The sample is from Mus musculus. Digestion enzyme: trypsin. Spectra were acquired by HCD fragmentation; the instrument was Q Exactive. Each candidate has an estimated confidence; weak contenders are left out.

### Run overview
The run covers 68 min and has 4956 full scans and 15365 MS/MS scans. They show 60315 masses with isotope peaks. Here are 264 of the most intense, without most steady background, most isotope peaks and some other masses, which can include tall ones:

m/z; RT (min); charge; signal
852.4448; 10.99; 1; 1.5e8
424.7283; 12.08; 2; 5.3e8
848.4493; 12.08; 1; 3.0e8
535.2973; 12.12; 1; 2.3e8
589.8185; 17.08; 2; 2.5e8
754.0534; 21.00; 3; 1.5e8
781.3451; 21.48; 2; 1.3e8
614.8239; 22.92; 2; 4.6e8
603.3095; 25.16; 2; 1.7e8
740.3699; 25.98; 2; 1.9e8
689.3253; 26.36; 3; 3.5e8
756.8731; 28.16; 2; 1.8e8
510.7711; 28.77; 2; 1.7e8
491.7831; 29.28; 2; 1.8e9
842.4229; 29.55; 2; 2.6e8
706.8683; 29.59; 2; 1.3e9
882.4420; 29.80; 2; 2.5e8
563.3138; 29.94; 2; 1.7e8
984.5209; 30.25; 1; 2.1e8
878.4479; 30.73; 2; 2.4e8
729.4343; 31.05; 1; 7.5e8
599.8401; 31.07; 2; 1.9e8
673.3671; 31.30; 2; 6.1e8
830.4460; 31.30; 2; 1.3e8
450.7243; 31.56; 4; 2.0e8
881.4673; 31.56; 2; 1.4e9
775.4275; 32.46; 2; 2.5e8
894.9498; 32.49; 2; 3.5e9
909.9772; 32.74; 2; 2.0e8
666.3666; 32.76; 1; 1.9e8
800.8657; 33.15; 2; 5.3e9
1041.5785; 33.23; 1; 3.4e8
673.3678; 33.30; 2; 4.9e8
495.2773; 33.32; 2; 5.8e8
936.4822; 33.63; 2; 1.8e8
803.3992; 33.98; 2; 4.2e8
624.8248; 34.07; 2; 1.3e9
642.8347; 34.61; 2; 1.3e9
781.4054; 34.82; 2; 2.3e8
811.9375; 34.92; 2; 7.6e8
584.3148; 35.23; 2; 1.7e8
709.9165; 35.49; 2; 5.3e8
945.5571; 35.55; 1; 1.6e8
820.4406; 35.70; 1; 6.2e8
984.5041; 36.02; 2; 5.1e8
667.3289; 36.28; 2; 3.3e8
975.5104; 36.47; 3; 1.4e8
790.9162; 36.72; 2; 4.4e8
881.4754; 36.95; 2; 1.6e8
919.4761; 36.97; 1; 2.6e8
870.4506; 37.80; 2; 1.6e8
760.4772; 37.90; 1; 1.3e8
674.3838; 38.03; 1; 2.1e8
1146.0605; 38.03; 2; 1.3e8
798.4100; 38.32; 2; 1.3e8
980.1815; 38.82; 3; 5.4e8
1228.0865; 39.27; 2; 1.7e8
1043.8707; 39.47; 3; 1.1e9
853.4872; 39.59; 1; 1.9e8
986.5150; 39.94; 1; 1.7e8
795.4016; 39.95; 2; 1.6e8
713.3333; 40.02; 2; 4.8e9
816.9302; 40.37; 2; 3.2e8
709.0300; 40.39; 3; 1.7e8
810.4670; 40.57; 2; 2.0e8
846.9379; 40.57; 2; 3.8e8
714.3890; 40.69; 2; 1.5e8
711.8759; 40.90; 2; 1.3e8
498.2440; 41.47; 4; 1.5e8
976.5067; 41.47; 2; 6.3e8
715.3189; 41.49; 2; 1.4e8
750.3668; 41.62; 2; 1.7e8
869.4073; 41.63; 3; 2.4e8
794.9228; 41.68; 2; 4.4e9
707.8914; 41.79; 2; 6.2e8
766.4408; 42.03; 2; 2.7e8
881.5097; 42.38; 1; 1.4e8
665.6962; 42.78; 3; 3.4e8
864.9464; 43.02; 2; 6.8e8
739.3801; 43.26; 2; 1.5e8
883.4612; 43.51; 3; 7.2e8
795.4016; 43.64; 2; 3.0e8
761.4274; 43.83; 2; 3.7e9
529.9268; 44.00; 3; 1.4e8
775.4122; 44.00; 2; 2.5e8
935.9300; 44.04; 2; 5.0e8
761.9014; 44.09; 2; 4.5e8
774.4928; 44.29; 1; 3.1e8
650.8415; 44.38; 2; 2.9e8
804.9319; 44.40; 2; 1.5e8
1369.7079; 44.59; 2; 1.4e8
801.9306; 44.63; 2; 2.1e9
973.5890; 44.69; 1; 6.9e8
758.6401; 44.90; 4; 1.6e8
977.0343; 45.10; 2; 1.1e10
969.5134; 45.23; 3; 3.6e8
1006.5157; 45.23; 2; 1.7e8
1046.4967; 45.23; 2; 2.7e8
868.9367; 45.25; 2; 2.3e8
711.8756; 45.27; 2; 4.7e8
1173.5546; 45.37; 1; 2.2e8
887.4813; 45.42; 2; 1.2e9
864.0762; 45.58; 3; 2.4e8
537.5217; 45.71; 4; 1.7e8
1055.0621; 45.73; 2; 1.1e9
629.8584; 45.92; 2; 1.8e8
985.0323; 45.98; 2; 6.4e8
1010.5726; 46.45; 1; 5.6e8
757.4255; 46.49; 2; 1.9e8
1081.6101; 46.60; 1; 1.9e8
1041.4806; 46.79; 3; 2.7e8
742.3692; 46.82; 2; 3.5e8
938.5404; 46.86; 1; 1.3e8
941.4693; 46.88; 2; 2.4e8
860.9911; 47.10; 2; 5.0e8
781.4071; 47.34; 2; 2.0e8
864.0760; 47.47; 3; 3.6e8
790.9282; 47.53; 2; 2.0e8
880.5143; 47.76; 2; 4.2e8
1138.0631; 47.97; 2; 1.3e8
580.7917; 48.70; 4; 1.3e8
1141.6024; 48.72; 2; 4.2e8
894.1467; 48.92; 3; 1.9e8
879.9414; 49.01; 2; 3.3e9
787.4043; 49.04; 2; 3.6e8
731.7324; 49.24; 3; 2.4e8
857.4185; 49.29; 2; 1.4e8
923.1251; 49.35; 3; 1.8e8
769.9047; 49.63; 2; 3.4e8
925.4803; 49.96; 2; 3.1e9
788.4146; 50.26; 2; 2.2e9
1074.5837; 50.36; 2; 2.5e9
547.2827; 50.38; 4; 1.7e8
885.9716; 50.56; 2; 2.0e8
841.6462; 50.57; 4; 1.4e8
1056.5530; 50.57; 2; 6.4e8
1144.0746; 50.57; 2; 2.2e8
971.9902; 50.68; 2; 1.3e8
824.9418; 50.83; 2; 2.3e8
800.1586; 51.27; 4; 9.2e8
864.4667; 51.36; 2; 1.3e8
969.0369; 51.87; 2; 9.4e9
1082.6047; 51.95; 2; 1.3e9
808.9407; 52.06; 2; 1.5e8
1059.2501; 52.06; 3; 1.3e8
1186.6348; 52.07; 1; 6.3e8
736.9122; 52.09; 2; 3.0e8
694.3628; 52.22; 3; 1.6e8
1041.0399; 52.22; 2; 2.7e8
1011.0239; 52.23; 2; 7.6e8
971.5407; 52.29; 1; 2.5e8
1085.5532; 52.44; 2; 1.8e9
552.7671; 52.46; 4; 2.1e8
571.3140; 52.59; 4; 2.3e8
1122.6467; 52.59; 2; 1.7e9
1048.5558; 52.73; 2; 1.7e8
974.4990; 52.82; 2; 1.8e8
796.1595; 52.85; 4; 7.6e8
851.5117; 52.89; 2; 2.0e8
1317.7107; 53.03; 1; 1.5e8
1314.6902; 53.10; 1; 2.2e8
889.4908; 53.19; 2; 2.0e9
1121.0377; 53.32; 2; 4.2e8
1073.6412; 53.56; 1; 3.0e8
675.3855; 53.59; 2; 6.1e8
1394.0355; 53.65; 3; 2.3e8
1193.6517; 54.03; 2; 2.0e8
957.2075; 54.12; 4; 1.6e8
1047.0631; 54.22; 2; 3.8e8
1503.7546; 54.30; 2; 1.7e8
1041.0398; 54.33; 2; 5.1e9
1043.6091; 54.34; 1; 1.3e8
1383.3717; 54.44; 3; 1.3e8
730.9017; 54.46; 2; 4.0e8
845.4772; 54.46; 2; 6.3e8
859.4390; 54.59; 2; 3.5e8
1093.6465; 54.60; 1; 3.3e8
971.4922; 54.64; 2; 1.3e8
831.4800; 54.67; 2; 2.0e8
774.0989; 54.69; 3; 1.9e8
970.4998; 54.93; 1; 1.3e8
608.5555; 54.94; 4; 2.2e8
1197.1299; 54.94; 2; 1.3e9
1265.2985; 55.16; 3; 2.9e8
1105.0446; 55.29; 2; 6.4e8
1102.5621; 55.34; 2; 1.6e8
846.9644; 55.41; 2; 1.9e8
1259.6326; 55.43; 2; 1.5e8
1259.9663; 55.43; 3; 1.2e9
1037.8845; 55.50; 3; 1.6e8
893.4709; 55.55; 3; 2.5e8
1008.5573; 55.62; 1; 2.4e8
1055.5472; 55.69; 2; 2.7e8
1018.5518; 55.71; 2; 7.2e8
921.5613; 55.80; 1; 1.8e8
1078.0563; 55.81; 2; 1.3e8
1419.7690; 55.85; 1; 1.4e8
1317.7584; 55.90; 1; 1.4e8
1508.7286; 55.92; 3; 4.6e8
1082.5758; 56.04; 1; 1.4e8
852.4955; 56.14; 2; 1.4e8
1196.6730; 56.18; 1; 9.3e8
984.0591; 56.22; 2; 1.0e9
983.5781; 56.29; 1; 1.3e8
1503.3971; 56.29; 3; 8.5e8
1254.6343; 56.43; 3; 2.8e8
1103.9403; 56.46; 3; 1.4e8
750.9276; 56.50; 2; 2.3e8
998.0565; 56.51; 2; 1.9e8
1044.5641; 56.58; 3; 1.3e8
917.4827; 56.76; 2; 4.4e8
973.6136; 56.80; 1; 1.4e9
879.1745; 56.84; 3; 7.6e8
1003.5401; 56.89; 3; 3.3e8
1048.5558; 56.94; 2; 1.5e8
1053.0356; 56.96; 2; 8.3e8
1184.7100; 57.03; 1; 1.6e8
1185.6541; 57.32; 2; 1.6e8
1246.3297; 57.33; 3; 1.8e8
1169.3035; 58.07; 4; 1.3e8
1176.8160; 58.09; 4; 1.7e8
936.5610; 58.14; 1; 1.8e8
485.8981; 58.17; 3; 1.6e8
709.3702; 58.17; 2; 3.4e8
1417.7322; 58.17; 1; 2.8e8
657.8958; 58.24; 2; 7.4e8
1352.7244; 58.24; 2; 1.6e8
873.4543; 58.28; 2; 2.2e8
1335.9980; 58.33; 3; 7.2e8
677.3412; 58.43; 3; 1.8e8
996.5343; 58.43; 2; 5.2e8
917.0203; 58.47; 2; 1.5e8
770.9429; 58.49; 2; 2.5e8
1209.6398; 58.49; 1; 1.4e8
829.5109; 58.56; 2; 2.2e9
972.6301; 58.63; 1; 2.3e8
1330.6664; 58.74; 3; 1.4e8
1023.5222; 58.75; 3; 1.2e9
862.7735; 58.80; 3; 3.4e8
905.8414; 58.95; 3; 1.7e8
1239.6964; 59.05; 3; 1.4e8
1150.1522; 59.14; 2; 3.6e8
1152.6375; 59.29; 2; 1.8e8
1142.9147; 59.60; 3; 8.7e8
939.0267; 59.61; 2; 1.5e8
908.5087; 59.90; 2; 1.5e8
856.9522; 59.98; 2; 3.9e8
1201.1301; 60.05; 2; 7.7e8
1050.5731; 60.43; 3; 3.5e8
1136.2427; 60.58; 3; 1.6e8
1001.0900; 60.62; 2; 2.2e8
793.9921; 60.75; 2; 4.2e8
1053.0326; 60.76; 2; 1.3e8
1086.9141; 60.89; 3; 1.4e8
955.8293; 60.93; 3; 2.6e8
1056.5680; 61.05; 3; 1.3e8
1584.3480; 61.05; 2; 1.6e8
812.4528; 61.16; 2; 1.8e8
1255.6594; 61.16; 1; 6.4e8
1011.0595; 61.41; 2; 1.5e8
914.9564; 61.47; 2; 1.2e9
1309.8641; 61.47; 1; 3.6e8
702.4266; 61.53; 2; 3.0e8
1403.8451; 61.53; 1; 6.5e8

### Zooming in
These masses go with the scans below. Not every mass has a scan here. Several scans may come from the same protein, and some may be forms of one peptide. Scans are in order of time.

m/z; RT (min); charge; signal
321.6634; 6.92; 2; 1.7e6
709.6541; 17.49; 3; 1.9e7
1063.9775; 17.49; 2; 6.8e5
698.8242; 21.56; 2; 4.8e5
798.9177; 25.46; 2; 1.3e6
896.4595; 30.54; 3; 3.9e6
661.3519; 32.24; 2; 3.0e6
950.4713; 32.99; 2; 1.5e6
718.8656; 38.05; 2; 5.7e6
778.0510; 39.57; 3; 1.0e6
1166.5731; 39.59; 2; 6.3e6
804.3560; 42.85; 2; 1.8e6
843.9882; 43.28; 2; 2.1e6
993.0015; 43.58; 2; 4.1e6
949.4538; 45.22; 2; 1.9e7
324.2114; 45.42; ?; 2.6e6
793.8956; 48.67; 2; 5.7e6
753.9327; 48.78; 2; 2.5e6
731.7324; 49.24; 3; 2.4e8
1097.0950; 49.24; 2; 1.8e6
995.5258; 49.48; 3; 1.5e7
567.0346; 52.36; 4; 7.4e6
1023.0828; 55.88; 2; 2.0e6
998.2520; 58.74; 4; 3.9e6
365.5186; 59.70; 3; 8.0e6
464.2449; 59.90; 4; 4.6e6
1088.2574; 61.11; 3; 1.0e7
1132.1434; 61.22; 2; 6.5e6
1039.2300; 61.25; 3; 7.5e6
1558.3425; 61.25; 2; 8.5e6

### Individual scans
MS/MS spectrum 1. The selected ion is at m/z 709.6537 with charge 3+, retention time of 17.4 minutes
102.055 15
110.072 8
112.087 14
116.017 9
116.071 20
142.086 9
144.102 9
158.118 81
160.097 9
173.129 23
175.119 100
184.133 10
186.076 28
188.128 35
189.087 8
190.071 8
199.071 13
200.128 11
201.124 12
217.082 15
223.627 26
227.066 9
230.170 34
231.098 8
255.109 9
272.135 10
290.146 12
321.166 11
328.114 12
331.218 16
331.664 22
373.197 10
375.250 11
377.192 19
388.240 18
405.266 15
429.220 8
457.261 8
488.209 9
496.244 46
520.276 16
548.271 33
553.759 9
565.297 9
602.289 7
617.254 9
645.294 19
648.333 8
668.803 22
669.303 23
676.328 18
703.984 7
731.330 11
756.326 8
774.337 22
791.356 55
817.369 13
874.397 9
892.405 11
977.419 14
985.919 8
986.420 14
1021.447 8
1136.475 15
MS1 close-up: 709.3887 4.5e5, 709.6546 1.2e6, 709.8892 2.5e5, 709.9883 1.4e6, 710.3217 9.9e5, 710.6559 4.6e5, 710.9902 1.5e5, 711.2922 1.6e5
Best match: [+229.1629]-TGC[+57.0215]QDTEDTVESERDR (confidence 99%)
From: Leucine-rich repeat-containing protein 2 (Lrrc2, Q8VDB8)
Fragment matches: y1 = 175.12 | b5 = 791.36 | y8 2+ = 496.24 | whole tag = 230.17 | b3 = 548.27 | y3 2+ = 223.63 | internal-TV-CO = 173.13 | y11 2+ iso1 = 669.30 | y5 2+ = 331.66 | y11 2+ = 668.80 | b5-NH3 = 774.34 | y5-NH3 = 645.29 | b4 = 676.33 | b2 = 388.24 | b1 = 331.22 | a3 = 520.28 | b8 = 1136.48 | imm E = 102.06 | internal-DT = 217.08 | imm R-NH3 = 112.09 | internal-DT-H2O = 199.07 | y2 = 290.15 | internal-TV = 201.12 | b6 = 892.41 | y2-H2O = 272.14 | internal-SERD = 488.21 | b6-H2O = 874.40 | y9 2+ = 553.76 | internal-TE = 231.10 | b7 = 1021.45 | y3-NH3 = 429.22 | internal-DT-CO = 189.09 | a4 = 648.33 | precursor-NH3 3+ = 703.98

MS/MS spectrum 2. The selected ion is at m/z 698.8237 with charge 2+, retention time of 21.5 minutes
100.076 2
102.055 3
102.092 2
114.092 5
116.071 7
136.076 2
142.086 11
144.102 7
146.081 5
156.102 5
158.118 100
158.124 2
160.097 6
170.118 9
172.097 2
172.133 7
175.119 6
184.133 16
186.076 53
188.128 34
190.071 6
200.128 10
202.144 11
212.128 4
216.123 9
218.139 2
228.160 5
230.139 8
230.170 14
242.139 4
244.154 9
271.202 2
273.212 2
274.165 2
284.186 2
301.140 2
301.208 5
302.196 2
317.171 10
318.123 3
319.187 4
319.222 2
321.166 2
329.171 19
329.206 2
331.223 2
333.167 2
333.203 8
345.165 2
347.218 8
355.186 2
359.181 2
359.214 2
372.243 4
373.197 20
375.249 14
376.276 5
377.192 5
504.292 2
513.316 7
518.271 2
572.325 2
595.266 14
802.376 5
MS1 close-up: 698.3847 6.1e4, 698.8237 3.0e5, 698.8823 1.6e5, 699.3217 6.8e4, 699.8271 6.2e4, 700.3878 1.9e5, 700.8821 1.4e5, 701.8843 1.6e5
Best match: [+229.1629]-AAAEDDPYC[+57.0215]R (confidence 90%)
From: Oxysterol-binding protein-related protein 5 (Osbpl5, Q9ER64)
Fragment matches: y4 = 595.27 | whole tag = 230.17 | y1 = 175.12 | b6 = 802.38 | b1 = 301.21 | b2 = 372.24 | imm E = 102.06 | y2-NH3 = 318.12 | imm Y = 136.08 | b4 = 572.33 | a1 = 273.21

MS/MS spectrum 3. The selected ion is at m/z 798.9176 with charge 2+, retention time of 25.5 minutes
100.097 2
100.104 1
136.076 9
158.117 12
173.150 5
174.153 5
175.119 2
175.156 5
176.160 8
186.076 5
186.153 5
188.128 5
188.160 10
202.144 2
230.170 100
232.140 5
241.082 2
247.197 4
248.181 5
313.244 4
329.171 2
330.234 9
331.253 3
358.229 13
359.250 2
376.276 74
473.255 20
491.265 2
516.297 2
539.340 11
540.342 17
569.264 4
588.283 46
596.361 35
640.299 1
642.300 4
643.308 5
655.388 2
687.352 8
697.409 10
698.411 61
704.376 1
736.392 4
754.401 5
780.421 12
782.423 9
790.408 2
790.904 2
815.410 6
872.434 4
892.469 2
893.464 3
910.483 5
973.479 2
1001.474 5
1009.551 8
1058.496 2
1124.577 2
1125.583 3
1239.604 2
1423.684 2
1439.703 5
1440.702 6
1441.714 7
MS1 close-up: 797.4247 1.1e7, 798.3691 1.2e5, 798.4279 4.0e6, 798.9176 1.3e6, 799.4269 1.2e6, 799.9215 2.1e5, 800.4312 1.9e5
Best match: [+229.1629]-QDDVQGEGYK[+229.1629] (confidence 99%)
From: a variant or close relative of Ankyrin-3 (Ank3, G5E8K5)
Fragment matches: whole tag = 230.17 | y1 = 376.28 | b3 = 588.28 | y3 = 596.36 | b2 = 473.26 | b1 = 358.23 | y2 = 539.34 | y5 = 782.42 | imm Y = 136.08 | a1 = 330.23 | b4 = 687.35 | y7 = 1009.55 | b5 = 815.41 | b7 = 1001.47 | y6 = 910.48 | b6 = 872.43 | y6-NH3 = 893.46 | y8 = 1124.58 | a7 = 973.48 | y1-NH3 = 359.25 | precursor-NH3 2+ iso1 = 790.90 | y9 = 1239.60 | y6-H2O = 892.47 | b8 = 1058.50 | precursor-NH3 2+ = 790.41

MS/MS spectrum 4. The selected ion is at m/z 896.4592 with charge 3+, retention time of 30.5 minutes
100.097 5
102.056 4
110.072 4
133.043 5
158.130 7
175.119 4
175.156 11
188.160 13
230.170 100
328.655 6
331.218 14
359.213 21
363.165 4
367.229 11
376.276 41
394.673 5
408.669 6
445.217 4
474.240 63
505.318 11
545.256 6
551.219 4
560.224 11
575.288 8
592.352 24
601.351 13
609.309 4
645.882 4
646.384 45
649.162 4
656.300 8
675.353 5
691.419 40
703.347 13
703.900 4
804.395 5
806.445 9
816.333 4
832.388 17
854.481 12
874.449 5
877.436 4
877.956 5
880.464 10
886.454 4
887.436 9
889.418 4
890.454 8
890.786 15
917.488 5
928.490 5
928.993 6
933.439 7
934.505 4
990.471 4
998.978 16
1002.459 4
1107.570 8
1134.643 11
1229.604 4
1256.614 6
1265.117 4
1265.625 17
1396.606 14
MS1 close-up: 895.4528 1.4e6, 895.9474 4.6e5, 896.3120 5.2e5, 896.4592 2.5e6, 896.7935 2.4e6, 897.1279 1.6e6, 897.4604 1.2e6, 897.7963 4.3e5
Best match: [+229.1629]-EDTQETSFNDK[+229.1629]QDVSEK[+229.1629] (confidence 99%)
From: Neutrophilic granule protein (Ngp, O08692)
Fragment matches: whole tag = 230.17 | b2 = 474.24 | y7 2+ = 646.38 | y1 = 376.28 | y4 = 691.42 | y3 = 592.35 | b1 = 359.21 | b5 = 832.39 | b13 2+ = 998.98 | precursor-NH3 3+ = 890.79 | b10 = 1396.61 | a1 = 331.22 | b4 = 703.35 | internal-DK[+229.1629]Q = 601.35 | y2 = 505.32 | y5 = 806.45 | b3 = 575.29 | precursor-H2O 3+ = 890.45 | y15 2+ = 1107.57 | b6 = 933.44 | y12 2+ iso1 = 928.99 | a5 = 804.40 | y12 2+ = 928.49 | a4 = 675.35 | b7-H2O = 1002.46 | y6 = 934.51 | b13-NH3 2+ = 990.47 | b11 2+ = 877.44 | y8 2+ = 703.90 | imm E = 102.06

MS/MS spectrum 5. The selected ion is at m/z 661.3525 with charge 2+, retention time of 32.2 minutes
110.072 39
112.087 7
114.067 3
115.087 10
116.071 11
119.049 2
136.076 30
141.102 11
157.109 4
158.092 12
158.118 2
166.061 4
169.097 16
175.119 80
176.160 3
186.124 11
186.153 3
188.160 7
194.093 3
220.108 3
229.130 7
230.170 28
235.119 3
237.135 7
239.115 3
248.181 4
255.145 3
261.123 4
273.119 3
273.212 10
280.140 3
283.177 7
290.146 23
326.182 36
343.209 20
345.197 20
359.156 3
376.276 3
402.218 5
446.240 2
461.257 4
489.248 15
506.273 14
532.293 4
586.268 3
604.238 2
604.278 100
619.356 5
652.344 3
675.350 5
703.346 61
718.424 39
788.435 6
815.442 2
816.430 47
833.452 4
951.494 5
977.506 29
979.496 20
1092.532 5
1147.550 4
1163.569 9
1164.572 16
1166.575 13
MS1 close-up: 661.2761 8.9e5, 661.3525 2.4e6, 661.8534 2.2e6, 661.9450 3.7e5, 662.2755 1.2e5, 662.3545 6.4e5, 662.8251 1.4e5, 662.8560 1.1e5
Best match: [+229.1629]-DGSDVIYPAR (confidence 99%)
From: DnaJ homolog subfamily B member 1 (Dnajb1, Q9QYJ3)
Fragment matches: b4 = 604.28 | y1 = 175.12 | b5 = 703.35 | b6 = 816.43 | y6 = 718.42 | y3-NH3 = 326.18 | imm Y = 136.08 | y9 = 977.51 | whole tag = 230.17 | b1 = 345.20 | b7 = 979.50 | y3 = 343.21 | internal-PA = 169.10 | b3 = 489.25 | y4 = 506.27 | y1-NH3 = 158.09 | internal-PA-CO = 141.10 | imm R-NH3 = 112.09 | y2-NH3 = 229.13 | a6 = 788.44 | y5 = 619.36 | b2 = 402.22 | a5 = 675.35 | a7 = 951.49 | a3 = 461.26 | y7 = 833.45 | y1-H2O = 157.11 | internal-YP = 261.12 | precursor-H2O 2+ = 652.34 | b4-H2O = 586.27 | internal-GSDV = 359.16 | y7-H2O = 815.44

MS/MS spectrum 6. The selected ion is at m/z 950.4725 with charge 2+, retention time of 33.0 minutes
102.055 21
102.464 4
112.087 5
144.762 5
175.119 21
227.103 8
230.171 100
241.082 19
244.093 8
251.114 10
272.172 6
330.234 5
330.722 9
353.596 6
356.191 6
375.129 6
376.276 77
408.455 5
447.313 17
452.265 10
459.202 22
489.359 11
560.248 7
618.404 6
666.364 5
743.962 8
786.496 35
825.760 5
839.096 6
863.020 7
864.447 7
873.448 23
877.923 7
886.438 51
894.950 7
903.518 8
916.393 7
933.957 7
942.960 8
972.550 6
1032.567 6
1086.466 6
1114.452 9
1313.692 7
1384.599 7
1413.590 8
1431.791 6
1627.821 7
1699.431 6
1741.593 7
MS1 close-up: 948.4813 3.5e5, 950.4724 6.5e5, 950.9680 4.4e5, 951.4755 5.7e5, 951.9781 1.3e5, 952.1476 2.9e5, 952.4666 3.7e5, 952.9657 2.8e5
Best match: [+42.0106]-MEREPENGEPAEIK[+229.1629] (confidence 90%)
From: Spartin (Spart, Q8R1X6)
Fragment matches: whole tag = 230.17 | y1 = 376.28 | y5 = 786.50 | b3 = 459.20 | imm E = 102.06 | y2 = 489.36 | b9 = 1114.45 | y3 = 618.40 | y7 = 972.55 | imm R-NH3 = 112.09

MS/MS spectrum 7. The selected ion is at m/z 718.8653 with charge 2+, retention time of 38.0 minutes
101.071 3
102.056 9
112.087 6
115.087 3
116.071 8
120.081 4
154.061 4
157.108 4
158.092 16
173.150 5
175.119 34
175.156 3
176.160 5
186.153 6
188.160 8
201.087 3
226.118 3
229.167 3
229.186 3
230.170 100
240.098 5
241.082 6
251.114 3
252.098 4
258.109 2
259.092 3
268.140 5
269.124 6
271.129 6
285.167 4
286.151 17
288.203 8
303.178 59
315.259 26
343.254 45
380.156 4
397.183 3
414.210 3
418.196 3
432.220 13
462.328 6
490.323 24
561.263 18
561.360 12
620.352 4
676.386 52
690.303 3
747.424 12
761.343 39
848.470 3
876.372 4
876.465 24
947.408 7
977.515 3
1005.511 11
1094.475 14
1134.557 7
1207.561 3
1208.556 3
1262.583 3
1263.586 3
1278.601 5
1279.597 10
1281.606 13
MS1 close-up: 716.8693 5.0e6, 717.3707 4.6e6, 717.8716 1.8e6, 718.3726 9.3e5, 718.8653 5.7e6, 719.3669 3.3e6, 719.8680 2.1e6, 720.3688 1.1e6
Best match: [+229.1629]-LFADAEEEQR (confidence 99%)
From: Vesicle-fusing ATPase (Nsf, P46460)
Fragment matches: whole tag = 230.17 | y2 = 303.18 | b4 = 676.39 | b1 = 343.25 | y6 = 761.34 | y1 = 175.12 | a1 = 315.26 | b6 = 876.47 | b2 = 490.32 | y4 = 561.26 | y2-NH3 = 286.15 | y1-NH3 = 158.09 | y9 = 1094.48 | y3 = 432.22 | b3 = 561.36 | b5 = 747.42 | b7 = 1005.51 | imm E = 102.06 | y8 = 947.41 | b8 = 1134.56 | internal-EE-H2O = 241.08 | a2 = 462.33 | imm R-NH3 = 112.09 | internal-EQ-H2O = 240.10 | y1-H2O = 157.11 | imm F = 120.08 | y7 = 876.37 | y2-H2O = 285.17 | internal-AE = 201.09 | internal-EE = 259.09 | a6 = 848.47 | y3-H2O = 414.21 | imm Q = 101.07 | a7 = 977.52 | y5 = 690.30 | internal-EQ = 258.11

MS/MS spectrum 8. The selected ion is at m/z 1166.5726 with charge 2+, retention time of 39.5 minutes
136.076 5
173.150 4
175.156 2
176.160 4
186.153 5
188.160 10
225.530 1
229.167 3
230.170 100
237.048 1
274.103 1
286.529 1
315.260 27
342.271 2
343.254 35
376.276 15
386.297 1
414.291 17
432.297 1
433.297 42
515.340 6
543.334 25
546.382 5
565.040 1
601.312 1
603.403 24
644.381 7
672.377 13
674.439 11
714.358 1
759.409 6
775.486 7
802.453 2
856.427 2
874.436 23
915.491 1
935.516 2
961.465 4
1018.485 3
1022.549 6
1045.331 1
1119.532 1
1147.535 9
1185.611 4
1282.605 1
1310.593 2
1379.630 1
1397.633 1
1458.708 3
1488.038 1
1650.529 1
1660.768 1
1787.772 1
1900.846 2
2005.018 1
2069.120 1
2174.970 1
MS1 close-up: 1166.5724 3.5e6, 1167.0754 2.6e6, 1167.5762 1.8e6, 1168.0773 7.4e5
Best match: [+229.1629]-IAEESDSGEYSC[+57.0215]TAGIGK[+229.1629] (confidence 99%)
From: Platelet endothelial cell adhesion molecule (Pecam1, Q08481)
Fragment matches: whole tag = 230.17 | y2 = 433.30 | b1 = 343.25 | a1 = 315.26 | b3 = 543.33 | y4 = 603.40 | b6 = 874.44 | b2 = 414.29 | y1 = 376.28 | b4 = 672.38 | y5 = 674.44 | b9 = 1147.54 | y6 = 775.49 | a4 = 644.38 | y8 = 1022.55 | a3 = 515.34 | b5 = 759.41 | imm Y = 136.08 | y3 = 546.38 | y9 = 1185.61 | b7 = 961.47 | y12 = 1458.71 | b8 = 1018.49 | b6-H2O = 856.43 | y7 = 935.52 | y16-H2O = 1900.85 | b10 = 1310.59 | a9 = 1119.53 | y14 = 1660.77 | a2 = 386.30 | b11 = 1397.63 | internal-SGE = 274.10 | a10 = 1282.61

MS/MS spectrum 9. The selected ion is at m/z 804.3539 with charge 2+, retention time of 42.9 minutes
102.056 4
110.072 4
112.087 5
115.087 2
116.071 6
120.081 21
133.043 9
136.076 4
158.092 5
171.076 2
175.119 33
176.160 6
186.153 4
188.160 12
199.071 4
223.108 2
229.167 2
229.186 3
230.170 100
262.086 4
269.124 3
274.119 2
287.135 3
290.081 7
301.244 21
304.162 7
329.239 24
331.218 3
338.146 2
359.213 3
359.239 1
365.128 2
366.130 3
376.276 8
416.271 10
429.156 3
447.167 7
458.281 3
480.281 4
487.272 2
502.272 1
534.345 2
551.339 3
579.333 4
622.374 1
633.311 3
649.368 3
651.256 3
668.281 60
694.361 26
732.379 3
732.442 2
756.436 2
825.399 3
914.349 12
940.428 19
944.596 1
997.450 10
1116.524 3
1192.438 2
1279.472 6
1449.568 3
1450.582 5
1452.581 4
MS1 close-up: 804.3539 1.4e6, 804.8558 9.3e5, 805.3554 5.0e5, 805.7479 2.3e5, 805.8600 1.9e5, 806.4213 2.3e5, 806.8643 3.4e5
Best match: [+229.1629]-VSYDMDGFC[+57.0215]ER (confidence 99%)
From: Unconventional myosin-Ie (Myo1e, E9Q634)
Fragment matches: whole tag = 230.17 | y5 = 668.28 | y1 = 175.12 | b4 = 694.36 | b1 = 329.24 | a1 = 301.24 | imm F = 120.08 | b6 = 940.43 | y7 = 914.35 | b2 = 416.27 | b7 = 997.45 | imm C(cam) = 133.04 | y3-NH3 = 447.17 | internal-C[+57.0215]E = 290.08 | y2 = 304.16 | y10 = 1279.47 | y1-NH3 = 158.09 | imm R-NH3 = 112.09 | b3 = 579.33 | imm E = 102.06 | internal-C[+57.0215]E-CO = 262.09 | imm Y = 136.08 | b5 = 825.40 | y5-NH3 = 651.26 | y2-NH3 = 287.14 | a3 = 551.34 | internal-SYD = 366.13 | internal-GFC[+57.0215] = 365.13 | y9 = 1192.44

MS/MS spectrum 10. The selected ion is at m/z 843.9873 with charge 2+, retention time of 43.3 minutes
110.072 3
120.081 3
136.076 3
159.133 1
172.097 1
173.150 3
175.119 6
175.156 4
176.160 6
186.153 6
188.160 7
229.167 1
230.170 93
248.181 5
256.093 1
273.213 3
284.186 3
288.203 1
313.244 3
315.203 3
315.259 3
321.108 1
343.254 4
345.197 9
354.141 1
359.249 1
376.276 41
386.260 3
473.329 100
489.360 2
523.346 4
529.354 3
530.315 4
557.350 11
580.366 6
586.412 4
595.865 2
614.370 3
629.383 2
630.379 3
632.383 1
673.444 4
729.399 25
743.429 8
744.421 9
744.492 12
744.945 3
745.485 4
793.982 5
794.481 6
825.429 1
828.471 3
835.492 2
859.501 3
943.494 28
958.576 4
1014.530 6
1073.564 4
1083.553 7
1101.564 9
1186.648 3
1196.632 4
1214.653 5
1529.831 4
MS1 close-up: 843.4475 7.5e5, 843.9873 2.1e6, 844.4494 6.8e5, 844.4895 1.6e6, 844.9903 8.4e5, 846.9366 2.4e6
Best match: [+229.1629]-VK[+100.0160]GDVDASLPK[+229.1629] (confidence 90%)
From: AHNAK nucleoprotein (Ahnak, E9Q616)
Fragment matches: y2 = 473.33 | whole tag = 230.17 | y1 = 376.28 | b6 = 943.49 | b4 = 729.40 | b2 = 557.35 | b8 = 1101.56 | b8-H2O = 1083.55 | b7 = 1014.53 | b9 = 1214.65 | y3 = 586.41 | y4 = 673.44 | y7 = 958.58 | a8 = 1073.56 | b9-H2O = 1196.63 | b5 = 828.47 | b3 = 614.37 | a2 = 529.35 | y6 = 859.50 | a9 = 1186.65 | y1-NH3 = 359.25

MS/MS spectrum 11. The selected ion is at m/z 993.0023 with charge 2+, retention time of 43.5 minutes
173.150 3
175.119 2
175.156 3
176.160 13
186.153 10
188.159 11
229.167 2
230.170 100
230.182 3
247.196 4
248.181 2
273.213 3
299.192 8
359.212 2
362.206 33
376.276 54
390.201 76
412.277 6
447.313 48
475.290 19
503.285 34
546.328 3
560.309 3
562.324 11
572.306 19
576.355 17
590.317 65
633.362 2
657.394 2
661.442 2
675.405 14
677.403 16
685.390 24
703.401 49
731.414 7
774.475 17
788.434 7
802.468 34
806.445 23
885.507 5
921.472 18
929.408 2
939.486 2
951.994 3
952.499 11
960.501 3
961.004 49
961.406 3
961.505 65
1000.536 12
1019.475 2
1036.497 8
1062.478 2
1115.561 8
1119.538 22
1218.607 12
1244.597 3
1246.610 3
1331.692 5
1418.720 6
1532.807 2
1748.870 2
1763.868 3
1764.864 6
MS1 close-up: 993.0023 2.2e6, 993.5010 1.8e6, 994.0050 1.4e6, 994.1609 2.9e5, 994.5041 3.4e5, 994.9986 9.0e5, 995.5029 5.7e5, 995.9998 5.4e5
Best match: [+229.1629]-C[+57.0215]LSLVM[+15.9949]DDETEAK[+229.1629] (confidence 99%)
From: Nexilin (Nexn, Q7TPW1)
Fragment matches: whole tag = 230.17 | b1 = 390.20 | precursor-CH4SO 2+ iso1 = 961.51 | b3 = 590.32 | y1 = 376.28 | b4 = 703.40 | precursor-CH4SO 2+ = 961.00 | y2 = 447.31 | b2 = 503.29 | b5 = 802.47 | a1 = 362.21 | b4-H2O = 685.39 | y5 = 806.45 | y8-CH4SO = 1119.54 | a2 = 475.29 | b3-H2O = 572.31 | y6 = 921.47 | y3 = 576.36 | a5 = 774.48 | y4 = 677.40 | a4 = 675.41 | b7-CH4SO = 1000.54 | y9-CH4SO = 1218.61 | a3 = 562.32 | b8-CH4SO = 1115.56 | y7 = 1036.50 | y5-H2O = 788.43 | y11-CH4SO = 1418.72 | b6-CH4SO = 885.51 | y10-CH4SO = 1331.69 | b9-CH4SO = 1244.60 | y7-NH3 = 1019.48

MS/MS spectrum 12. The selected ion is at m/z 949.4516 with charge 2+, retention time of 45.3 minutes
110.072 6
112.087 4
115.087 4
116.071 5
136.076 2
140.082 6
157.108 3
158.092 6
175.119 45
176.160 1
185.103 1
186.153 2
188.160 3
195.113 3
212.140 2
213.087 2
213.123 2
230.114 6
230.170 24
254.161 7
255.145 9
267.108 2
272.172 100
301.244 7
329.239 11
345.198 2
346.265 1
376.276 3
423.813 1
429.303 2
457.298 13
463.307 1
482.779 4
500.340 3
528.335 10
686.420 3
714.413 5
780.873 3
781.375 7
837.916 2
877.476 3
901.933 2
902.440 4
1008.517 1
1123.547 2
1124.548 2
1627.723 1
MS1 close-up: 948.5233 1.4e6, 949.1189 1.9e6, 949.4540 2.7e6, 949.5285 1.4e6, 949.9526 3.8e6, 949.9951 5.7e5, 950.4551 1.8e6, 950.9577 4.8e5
Best match: [+229.1629]-VQAWYMDESTADPR (confidence 99%)
From: Acireductone dioxygenase (Adi1, Q99JT9)
Fragment matches: y2 = 272.17 | y1 = 175.12 | whole tag = 230.17 | b2 = 457.30 | b1 = 329.24 | b3 = 528.34 | y2-NH3 = 255.15 | y2-H2O = 254.16 | a1 = 301.24 | y1-NH3 = 158.09 | b4 = 714.41 | imm R-NH3 = 112.09 | b5 = 877.48 | a3 = 500.34 | y1-H2O = 157.11 | a4 = 686.42 | internal-DP = 213.09 | a2 = 429.30 | b7 iso1 = 1124.55 | imm Y = 136.08 | b7 = 1123.55 | b6 = 1008.52

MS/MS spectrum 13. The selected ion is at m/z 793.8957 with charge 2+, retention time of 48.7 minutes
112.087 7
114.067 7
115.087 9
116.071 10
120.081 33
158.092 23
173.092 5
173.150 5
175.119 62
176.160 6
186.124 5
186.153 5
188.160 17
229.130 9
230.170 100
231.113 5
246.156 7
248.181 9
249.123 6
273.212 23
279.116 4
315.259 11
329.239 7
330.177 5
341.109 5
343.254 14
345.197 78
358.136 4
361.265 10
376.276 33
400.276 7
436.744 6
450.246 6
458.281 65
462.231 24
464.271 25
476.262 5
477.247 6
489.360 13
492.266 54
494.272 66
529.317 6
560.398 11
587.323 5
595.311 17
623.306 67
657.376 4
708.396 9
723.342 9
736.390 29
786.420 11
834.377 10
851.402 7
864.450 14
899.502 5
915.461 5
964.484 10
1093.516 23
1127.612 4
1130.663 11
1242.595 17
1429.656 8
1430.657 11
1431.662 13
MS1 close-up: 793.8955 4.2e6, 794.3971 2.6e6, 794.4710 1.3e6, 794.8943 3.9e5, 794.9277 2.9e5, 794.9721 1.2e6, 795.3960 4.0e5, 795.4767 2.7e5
Best match: [+229.1629]-DFMIQGGDFTAR (confidence 99%)
From: Peptidyl-prolyl cis-trans isomerase C (Ppic, P30412)
Fragment matches: whole tag = 230.17 | b1 = 345.20 | b3 = 623.31 | y4 = 494.27 | y1 = 175.12 | b2 = 492.27 | imm F = 120.08 | b4 = 736.39 | a2 = 464.27 | y1-NH3 = 158.09 | b8 = 1093.52 | y11 = 1242.60 | a3 = 595.31 | b5 = 864.45 | y9 = 964.48 | y8-NH3 = 834.38 | y7 = 723.34 | a4 = 708.40 | y2-NH3 = 229.13 | y8 = 851.40 | imm R-NH3 = 112.09 | y2 = 246.16 | internal-FT = 249.12 | y4-NH3 = 477.25 | y4-H2O = 476.26 | y3-NH3 = 330.18 | internal-TA = 173.09 | internal-FT-H2O = 231.11 | internal-QGGD = 358.14 | internal-FM = 279.12
Further peaks fit a co-eluting peptide: [+229.1629]-LDEAEQLALK[+229.1629] (2+), giving y1 = 376.28 | b2 = 458.28 | y2 = 489.36 | y3 = 560.40 | b3 = 587.32 | b6 = 915.46 | y8 = 1130.66

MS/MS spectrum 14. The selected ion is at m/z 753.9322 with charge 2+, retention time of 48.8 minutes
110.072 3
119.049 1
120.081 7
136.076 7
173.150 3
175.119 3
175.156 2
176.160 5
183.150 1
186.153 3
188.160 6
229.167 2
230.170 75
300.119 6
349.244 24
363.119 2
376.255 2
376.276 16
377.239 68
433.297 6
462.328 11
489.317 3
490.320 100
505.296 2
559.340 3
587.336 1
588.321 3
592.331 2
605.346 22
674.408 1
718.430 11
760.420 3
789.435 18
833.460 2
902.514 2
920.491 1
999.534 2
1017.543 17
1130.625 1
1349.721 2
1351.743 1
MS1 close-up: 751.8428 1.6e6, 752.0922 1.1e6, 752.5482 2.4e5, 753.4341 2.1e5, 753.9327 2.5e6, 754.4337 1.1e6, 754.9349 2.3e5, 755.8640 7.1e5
Best match: [+229.1629]-FLPSDIN[+0.9840]GGK[+229.1629] (confidence 90%)
From: Tudor domain-containing protein 3 (Tdrd3, Q91W18)
Fragment matches: b2 = 490.32 | whole tag = 230.17 | b1 = 377.24 | a1 = 349.24 | y4 = 605.35 | b5 = 789.44 | b7 = 1017.54 | y1 = 376.28 | y5 = 718.43 | a2 = 462.33 | imm F = 120.08 | y2 = 433.30 | internal-PSD = 300.12 | y4-NH3 = 588.32 | b7-H2O = 999.53 | y6 = 833.46 | b6 = 902.51 | y7 = 920.49 | y4-H2O = 587.34 | b4 = 674.41 | y9 = 1130.63

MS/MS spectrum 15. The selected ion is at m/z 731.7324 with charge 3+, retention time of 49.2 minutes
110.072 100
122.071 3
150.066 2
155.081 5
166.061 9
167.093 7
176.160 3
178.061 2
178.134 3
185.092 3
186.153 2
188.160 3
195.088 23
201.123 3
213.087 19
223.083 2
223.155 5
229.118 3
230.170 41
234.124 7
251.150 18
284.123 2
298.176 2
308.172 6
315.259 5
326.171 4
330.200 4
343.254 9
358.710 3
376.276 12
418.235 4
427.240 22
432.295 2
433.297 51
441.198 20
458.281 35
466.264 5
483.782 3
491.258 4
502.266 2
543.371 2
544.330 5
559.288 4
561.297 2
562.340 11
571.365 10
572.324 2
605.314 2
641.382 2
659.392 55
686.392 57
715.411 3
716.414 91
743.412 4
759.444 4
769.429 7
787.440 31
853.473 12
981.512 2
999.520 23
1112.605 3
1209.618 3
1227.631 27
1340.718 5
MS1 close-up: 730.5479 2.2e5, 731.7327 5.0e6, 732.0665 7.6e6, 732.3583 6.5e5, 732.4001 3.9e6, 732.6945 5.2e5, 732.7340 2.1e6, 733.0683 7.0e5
Best match: [+229.1629]-LDIDTPDIDIHGPEGK[+229.1629] (confidence 99%)
From: AHNAK nucleoprotein (Ahnak, E9Q616)
Fragment matches: imm H = 110.07 | y5 = 716.41 | b4 = 686.39 | y4 = 659.39 | y2 = 433.30 | whole tag = 230.17 | b2 = 458.28 | b5 = 787.44 | b9 = 1227.63 | internal-HG = 195.09 | b7 = 999.52 | y6 2+ = 427.24 | internal-PDID = 441.20 | internal-PD = 213.09 | internal-IH = 251.15 | y1 = 376.28 | y6 = 853.47 | y3 = 562.34 | b3 = 571.37 | b1 = 343.25 | internal-HG-CO = 167.09 | b5-H2O = 769.43 | internal-IHG = 308.17 | y3-H2O = 544.33 | a1 = 315.26 | b10 = 1340.72 | internal-IH-CO = 223.16 | internal-GP = 155.08 | a5 = 759.44 | y4 2+ = 330.20 | internal-PDI = 326.17 | y6-H2O 2+ = 418.24 | internal-DI-CO = 201.12 | internal-DI = 229.12 | y7 2+ = 483.78 | internal-PD-CO = 185.09 | y5 2+ = 358.71 | b9-H2O = 1209.62 | b8 = 1112.61 | y4-H2O = 641.38 | a3 = 543.37 | b7-H2O = 981.51 | internal-GPE = 284.12

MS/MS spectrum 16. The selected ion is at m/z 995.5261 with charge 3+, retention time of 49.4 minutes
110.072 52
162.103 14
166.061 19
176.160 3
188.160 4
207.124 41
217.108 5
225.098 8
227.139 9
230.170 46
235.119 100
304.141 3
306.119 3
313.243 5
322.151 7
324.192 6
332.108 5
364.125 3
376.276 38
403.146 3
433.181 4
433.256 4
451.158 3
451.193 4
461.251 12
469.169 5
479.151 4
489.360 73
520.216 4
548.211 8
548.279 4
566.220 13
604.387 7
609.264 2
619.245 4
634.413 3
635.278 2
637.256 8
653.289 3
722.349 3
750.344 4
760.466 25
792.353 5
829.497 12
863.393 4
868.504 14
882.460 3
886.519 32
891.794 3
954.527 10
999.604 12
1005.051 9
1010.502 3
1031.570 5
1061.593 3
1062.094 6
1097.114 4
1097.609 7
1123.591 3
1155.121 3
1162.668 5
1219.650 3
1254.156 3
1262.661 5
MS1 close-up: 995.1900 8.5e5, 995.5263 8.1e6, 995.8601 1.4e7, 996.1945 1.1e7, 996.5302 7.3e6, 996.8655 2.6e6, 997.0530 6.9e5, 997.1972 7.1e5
Best match: [+42.0106]-ALPHSEDAITGDTDK[+229.1629]YLGPQDLK[+229.1629] (confidence 99%)
From: a variant or close relative of Ankyrin-3 (Ank3, G5E8K5)
Fragment matches: internal-PH = 235.12 | y2 = 489.36 | imm H = 110.07 | whole tag = 230.17 | internal-PH-CO = 207.12 | y1 = 376.28 | y6 = 886.52 | y9 2+ = 760.47 | y11 2+ = 868.50 | internal-PHSED = 566.22 | b4 = 461.25 | y5 = 829.50 | y7 = 999.60 | y13 2+ = 954.53 | b2 = 227.14 | y14 2+ = 1005.05 | internal-HS = 225.10 | internal-PHSEDA = 637.26 | y3 = 604.39 | internal-PHS = 322.15 | y16 2+ iso1 = 1097.61 | y15 2+ iso1 = 1062.09 | b3 = 324.19 | b7 = 792.35 | internal-HSED = 469.17 | y8 = 1162.67 | internal-SED = 332.11 | y19 2+ = 1262.66 | y16 2+ = 1097.11 | b5 = 548.28 | internal-PHSE = 451.19 | a4 = 433.26 | b8 = 863.39 | y19-NH3 2+ = 1254.16 | internal-PHS-H2O = 304.14 | y15 2+ = 1061.59 | internal-SEDA = 403.15 | internal-K[+229.1629]YL = 634.41

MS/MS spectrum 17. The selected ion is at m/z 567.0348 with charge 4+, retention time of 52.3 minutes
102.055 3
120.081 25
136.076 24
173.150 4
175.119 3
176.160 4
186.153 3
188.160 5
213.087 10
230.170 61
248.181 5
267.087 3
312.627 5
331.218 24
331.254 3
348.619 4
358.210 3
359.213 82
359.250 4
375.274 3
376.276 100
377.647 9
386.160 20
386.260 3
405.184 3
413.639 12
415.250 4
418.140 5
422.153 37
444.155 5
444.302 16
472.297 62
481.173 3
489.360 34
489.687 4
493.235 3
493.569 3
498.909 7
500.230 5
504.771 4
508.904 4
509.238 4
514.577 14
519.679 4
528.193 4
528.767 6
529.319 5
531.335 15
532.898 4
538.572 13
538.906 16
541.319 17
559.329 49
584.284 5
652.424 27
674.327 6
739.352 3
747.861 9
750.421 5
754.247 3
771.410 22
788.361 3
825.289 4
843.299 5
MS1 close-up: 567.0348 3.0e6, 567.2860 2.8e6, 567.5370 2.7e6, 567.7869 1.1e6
Best match: [+229.1629]-ELSPDFYQPGPDYIK[+229.1629] plus a calcium ion in place of two protons (+37.947 Da), site not determined (confidence 90%)
From: Junctophilin-1 (Jph1, Q9ET80)
Fragment matches: y1 = 376.28 | b1 = 359.21 | b2 = 472.30 | whole tag = 230.17 | b3 = 559.33 | y2 = 489.36 | y3 = 652.42 | imm F = 120.08 | imm Y = 136.08 | a1 = 331.22 | b5 = 771.41 | b3-H2O = 541.32 | a2 = 444.30 | a3 = 531.34 | internal-PD = 213.09 | y10 2+ = 747.86 | y7 2+ = 528.77 | y9 2+ = 674.33 | y8-NH3 2+ = 584.28 | y1-NH3 = 359.25 | y10-NH3 2+ = 739.35 | imm E = 102.06

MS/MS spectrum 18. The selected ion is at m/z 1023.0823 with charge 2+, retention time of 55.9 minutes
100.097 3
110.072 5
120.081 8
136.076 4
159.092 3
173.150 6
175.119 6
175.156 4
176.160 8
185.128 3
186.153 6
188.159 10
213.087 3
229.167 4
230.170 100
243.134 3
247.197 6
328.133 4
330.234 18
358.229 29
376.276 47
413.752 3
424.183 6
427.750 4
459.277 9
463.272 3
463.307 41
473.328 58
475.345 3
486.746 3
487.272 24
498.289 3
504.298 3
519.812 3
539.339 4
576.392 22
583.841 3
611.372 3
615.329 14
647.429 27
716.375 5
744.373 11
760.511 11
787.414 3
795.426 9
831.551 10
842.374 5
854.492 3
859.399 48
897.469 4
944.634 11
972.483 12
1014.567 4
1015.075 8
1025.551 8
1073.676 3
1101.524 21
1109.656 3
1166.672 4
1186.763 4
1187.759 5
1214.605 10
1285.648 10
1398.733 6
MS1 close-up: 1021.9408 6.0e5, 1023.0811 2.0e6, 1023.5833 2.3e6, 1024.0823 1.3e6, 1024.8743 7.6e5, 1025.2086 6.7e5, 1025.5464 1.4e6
Best match: [+229.1629]-QEQEDLELAIALSK[+229.1629] (confidence 99%)
From: Epidermal growth factor receptor substrate 15-like 1 (Eps15l1, Q60902) (or a close relative)
Fragment matches: whole tag = 230.17 | b5 = 859.40 | y1 = 376.28 | y2 = 463.31 | b1 = 358.23 | y4 = 647.43 | b2 = 487.27 | y3 = 576.39 | b7 = 1101.52 | a1 = 330.23 | b3 = 615.33 | b6 = 972.48 | y5 = 760.51 | b4 = 744.37 | y7 = 944.63 | y6 = 831.55 | b9 = 1285.65 | b8 = 1214.61 | a2 = 459.28 | precursor-NH3 2+ iso1 = 1015.08 | b10 = 1398.73 | a4 = 716.38 | y9 iso1 = 1187.76 | b5-NH3 = 842.37 | y9 = 1186.76 | precursor-NH3 2+ = 1014.57 | y8 = 1073.68 | internal-LA = 185.13 | internal-LE = 243.13

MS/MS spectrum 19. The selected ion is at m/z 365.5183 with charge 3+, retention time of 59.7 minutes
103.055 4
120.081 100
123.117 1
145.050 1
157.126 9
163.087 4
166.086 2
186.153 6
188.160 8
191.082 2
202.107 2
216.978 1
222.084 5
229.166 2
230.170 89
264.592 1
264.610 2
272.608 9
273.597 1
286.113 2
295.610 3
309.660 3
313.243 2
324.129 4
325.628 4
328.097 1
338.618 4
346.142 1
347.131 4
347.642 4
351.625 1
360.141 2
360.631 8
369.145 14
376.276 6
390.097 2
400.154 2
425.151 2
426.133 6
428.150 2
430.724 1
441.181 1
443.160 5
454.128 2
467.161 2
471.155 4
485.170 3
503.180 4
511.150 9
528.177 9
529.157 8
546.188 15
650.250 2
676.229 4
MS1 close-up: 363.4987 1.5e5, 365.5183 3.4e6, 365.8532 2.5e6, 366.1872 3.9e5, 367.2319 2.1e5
Best match: none found

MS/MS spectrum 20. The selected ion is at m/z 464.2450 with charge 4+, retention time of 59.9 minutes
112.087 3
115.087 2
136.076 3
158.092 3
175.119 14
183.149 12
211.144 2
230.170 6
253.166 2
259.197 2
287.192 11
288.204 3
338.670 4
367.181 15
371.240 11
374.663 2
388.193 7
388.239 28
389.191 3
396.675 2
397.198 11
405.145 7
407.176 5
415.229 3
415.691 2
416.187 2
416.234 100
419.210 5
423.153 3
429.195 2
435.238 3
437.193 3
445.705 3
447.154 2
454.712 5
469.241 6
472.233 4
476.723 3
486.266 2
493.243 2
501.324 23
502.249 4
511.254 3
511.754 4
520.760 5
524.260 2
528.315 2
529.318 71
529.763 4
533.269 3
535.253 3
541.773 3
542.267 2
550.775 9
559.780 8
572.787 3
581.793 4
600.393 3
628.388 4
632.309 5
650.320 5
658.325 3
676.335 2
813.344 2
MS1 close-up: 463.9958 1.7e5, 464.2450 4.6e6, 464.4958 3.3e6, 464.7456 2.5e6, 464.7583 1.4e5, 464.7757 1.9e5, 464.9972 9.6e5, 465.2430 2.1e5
Best match: [+229.1629]-GELVPLDTVLDM[+15.9949]LR with a calcium ion in place of two protons (+37.947 Da) (unlocalised) (confidence 90%)
From: Adenylate kinase isoenzyme 1 (Ak1, Q9R0Y5)
Fragment matches: b2 = 416.23 | b3 = 529.32 | a2 = 388.24 | a3 = 501.32 | y1 = 175.12 | internal-PL-CO = 183.15 | y3-CH4SO = 371.24 | b1 = 287.19 | whole tag = 230.17 | b4 = 628.39 | a4 = 600.39 | y2 = 288.20 | y1-NH3 = 158.09 | imm R-NH3 = 112.09 | y3 = 435.24 | y4-CH4SO = 486.27 | a1 = 259.20 | internal-PL = 211.14

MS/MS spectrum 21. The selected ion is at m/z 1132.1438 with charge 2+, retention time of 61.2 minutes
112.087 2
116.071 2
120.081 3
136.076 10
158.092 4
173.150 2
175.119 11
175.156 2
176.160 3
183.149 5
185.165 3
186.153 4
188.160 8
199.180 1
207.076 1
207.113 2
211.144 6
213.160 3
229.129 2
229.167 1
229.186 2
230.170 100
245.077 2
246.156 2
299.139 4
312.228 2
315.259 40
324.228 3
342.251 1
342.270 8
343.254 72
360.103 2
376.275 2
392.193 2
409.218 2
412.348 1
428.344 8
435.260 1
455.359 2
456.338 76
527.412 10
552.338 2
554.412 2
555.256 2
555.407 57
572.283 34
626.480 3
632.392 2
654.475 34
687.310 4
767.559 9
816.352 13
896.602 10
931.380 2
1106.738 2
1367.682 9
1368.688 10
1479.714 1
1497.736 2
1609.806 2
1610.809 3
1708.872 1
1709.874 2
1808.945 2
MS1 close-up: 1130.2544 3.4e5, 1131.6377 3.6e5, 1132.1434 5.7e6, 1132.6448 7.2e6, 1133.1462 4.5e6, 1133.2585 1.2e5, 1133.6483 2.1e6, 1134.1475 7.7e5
Best match: [+229.1629]-ILVVIEPLLIDEDYYAR (confidence 99%)
From: Splicing factor 3B subunit 1 (Sf3b1, Q99NB9)
Fragment matches: whole tag = 230.17 | b2 = 456.34 | b1 = 343.25 | b3 = 555.41 | a1 = 315.26 | y4 = 572.28 | b4 = 654.48 | y6 = 816.35 | y1 = 175.12 | y11 iso1 = 1368.69 | b6 = 896.60 | imm Y = 136.08 | a3 = 527.41 | b5 = 767.56 | y11 = 1367.68 | a2 = 428.34 | internal-PL = 211.14 | internal-PL-CO = 183.15 | y5 = 687.31 | y1-NH3 = 158.09 | a4 = 626.48 | y13 iso1 = 1610.81 | internal-PLL = 324.23 | internal-LV = 213.16 | internal-LV-CO = 185.17 | y3-NH3 = 392.19 | y14 iso1 = 1709.87 | y2-NH3 = 229.13 | y13 = 1609.81 | y3 = 409.22 | internal-PLLID = 552.34 | internal-DE = 245.08 | y2 = 246.16 | y7 = 931.38 | internal-DED = 360.10 | imm R-NH3 = 112.09 | internal-LVV = 312.23 | b8 = 1106.74 | y4-NH3 = 555.26 | y14 = 1708.87

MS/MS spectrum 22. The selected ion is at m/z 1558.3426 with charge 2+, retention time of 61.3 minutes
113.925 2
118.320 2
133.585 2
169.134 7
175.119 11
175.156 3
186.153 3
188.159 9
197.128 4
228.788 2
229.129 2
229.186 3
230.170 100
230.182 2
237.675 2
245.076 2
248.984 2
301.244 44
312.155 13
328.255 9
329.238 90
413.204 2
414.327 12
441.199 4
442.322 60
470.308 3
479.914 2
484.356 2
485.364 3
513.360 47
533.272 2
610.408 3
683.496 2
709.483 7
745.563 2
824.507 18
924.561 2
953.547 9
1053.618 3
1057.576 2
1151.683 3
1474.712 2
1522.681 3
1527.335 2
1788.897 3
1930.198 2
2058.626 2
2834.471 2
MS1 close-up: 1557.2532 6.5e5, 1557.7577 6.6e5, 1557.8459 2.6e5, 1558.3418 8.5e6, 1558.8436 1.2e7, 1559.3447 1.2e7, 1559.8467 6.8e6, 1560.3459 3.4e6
Best match: [+229.1629]-VIAPVDEVVISILSSNEVQSGSEM[+15.9949]VLR (confidence 90%)
From: Platelet endothelial cell adhesion molecule (Pecam1, Q08481)
Fragment matches: whole tag = 230.17 | b1 = 329.24 | b2 = 442.32 | b3 = 513.36 | a1 = 301.24 | b6 = 824.51 | internal-PVD = 312.16 | a2 = 414.33 | y1 = 175.12 | b7 = 953.55 | internal-PV-CO = 169.13 | b5 = 709.48 | internal-PVDE = 441.20 | internal-PV = 197.13 | a3 = 485.36 | y4-CH4SO = 470.31 | b4 = 610.41 | b9 = 1151.68 | y14-CH4SO = 1474.71 | internal-DE = 245.08

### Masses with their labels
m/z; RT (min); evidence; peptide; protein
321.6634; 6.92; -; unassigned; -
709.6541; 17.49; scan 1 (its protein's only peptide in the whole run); [+229.1629]-TGC[+57.0215]QDTEDTVESERDR; Lrrc2 (rests on one peptide)
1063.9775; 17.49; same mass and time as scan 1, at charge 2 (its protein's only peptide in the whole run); [+229.1629]-TGC[+57.0215]QDTEDTVESERDR; Lrrc2 (rests on one peptide)
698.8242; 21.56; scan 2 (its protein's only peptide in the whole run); [+229.1629]-AAAEDDPYC[+57.0215]R; Osbpl5 (rests on one peptide)
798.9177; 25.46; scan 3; [+229.1629]-QDDVQGEGYK[+229.1629]; a variant or close relative of Ank3
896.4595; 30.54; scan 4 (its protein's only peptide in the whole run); [+229.1629]-EDTQETSFNDK[+229.1629]QDVSEK[+229.1629]; Ngp (rests on one peptide)
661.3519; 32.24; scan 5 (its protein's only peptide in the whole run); [+229.1629]-DGSDVIYPAR; Dnajb1 (rests on one peptide)
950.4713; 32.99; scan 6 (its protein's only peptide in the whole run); [+42.0106]-MEREPENGEPAEIK[+229.1629]; Spart (rests on one peptide)
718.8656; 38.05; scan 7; [+229.1629]-LFADAEEEQR; Nsf
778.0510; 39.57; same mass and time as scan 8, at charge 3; [+229.1629]-IAEESDSGEYSC[+57.0215]TAGIGK[+229.1629]; Pecam1
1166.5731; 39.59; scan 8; [+229.1629]-IAEESDSGEYSC[+57.0215]TAGIGK[+229.1629]; Pecam1
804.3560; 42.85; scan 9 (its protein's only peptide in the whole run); [+229.1629]-VSYDMDGFC[+57.0215]ER; Myo1e (rests on one peptide)
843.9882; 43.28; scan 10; [+229.1629]-VK[+100.0160]GDVDASLPK[+229.1629]; Ahnak
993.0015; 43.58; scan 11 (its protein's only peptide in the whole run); [+229.1629]-C[+57.0215]LSLVM[+15.9949]DDETEAK[+229.1629]; Nexn (rests on one peptide)
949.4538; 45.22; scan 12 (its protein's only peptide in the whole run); [+229.1629]-VQAWYMDESTADPR; Adi1 (rests on one peptide)
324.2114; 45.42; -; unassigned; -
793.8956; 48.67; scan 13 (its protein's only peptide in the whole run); [+229.1629]-DFMIQGGDFTAR; Ppic (rests on one peptide)
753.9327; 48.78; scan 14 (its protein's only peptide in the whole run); [+229.1629]-FLPSDIN[+0.9840]GGK[+229.1629]; Tdrd3 (rests on one peptide)
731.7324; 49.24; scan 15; [+229.1629]-LDIDTPDIDIHGPEGK[+229.1629]; Ahnak
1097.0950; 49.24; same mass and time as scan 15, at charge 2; [+229.1629]-LDIDTPDIDIHGPEGK[+229.1629]; Ahnak
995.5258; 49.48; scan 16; [+42.0106]-ALPHSEDAITGDTDK[+229.1629]YLGPQDLK[+229.1629]; a variant or close relative of Ank3
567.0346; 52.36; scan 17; [+229.1629]-ELSPDFYQPGPDYIK[+229.1629] with a calcium ion in place of two protons (+37.947 Da) (unlocalised); Jph1
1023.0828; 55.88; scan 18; [+229.1629]-QEQEDLELAIALSK[+229.1629]; Eps15l1 (or a close relative)
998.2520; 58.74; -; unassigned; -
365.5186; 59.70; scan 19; unassigned; -
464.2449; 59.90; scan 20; [+229.1629]-GELVPLDTVLDM[+15.9949]LR and a calcium ion in place of two protons (+37.947 Da), position not fixed by the fragments; Ak1
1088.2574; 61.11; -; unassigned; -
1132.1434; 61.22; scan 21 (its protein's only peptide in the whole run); [+229.1629]-ILVVIEPLLIDEDYYAR; Sf3b1 (rests on one peptide)
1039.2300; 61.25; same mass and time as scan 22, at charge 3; [+229.1629]-VIAPVDEVVISILSSNEVQSGSEM[+15.9949]VLR; Pecam1
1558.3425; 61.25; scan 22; [+229.1629]-VIAPVDEVVISILSSNEVQSGSEM[+15.9949]VLR; Pecam1

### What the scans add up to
- Scans 3 and 16: 2 peptides of Ankyrin-3 (Ank3, G5E8K5) or of its close relatives.
- Scans 8 and 22: 2 peptides of Platelet endothelial cell adhesion molecule (Pecam1, Q08481). These scans cover residues 364-381 and 485-511 of its 727 residues.
- Scans 10 and 15: 2 peptides of AHNAK nucleoprotein (Ahnak, E9Q616). These scans cover residues 4177-4187 and 4338-4353 of its 5656 residues.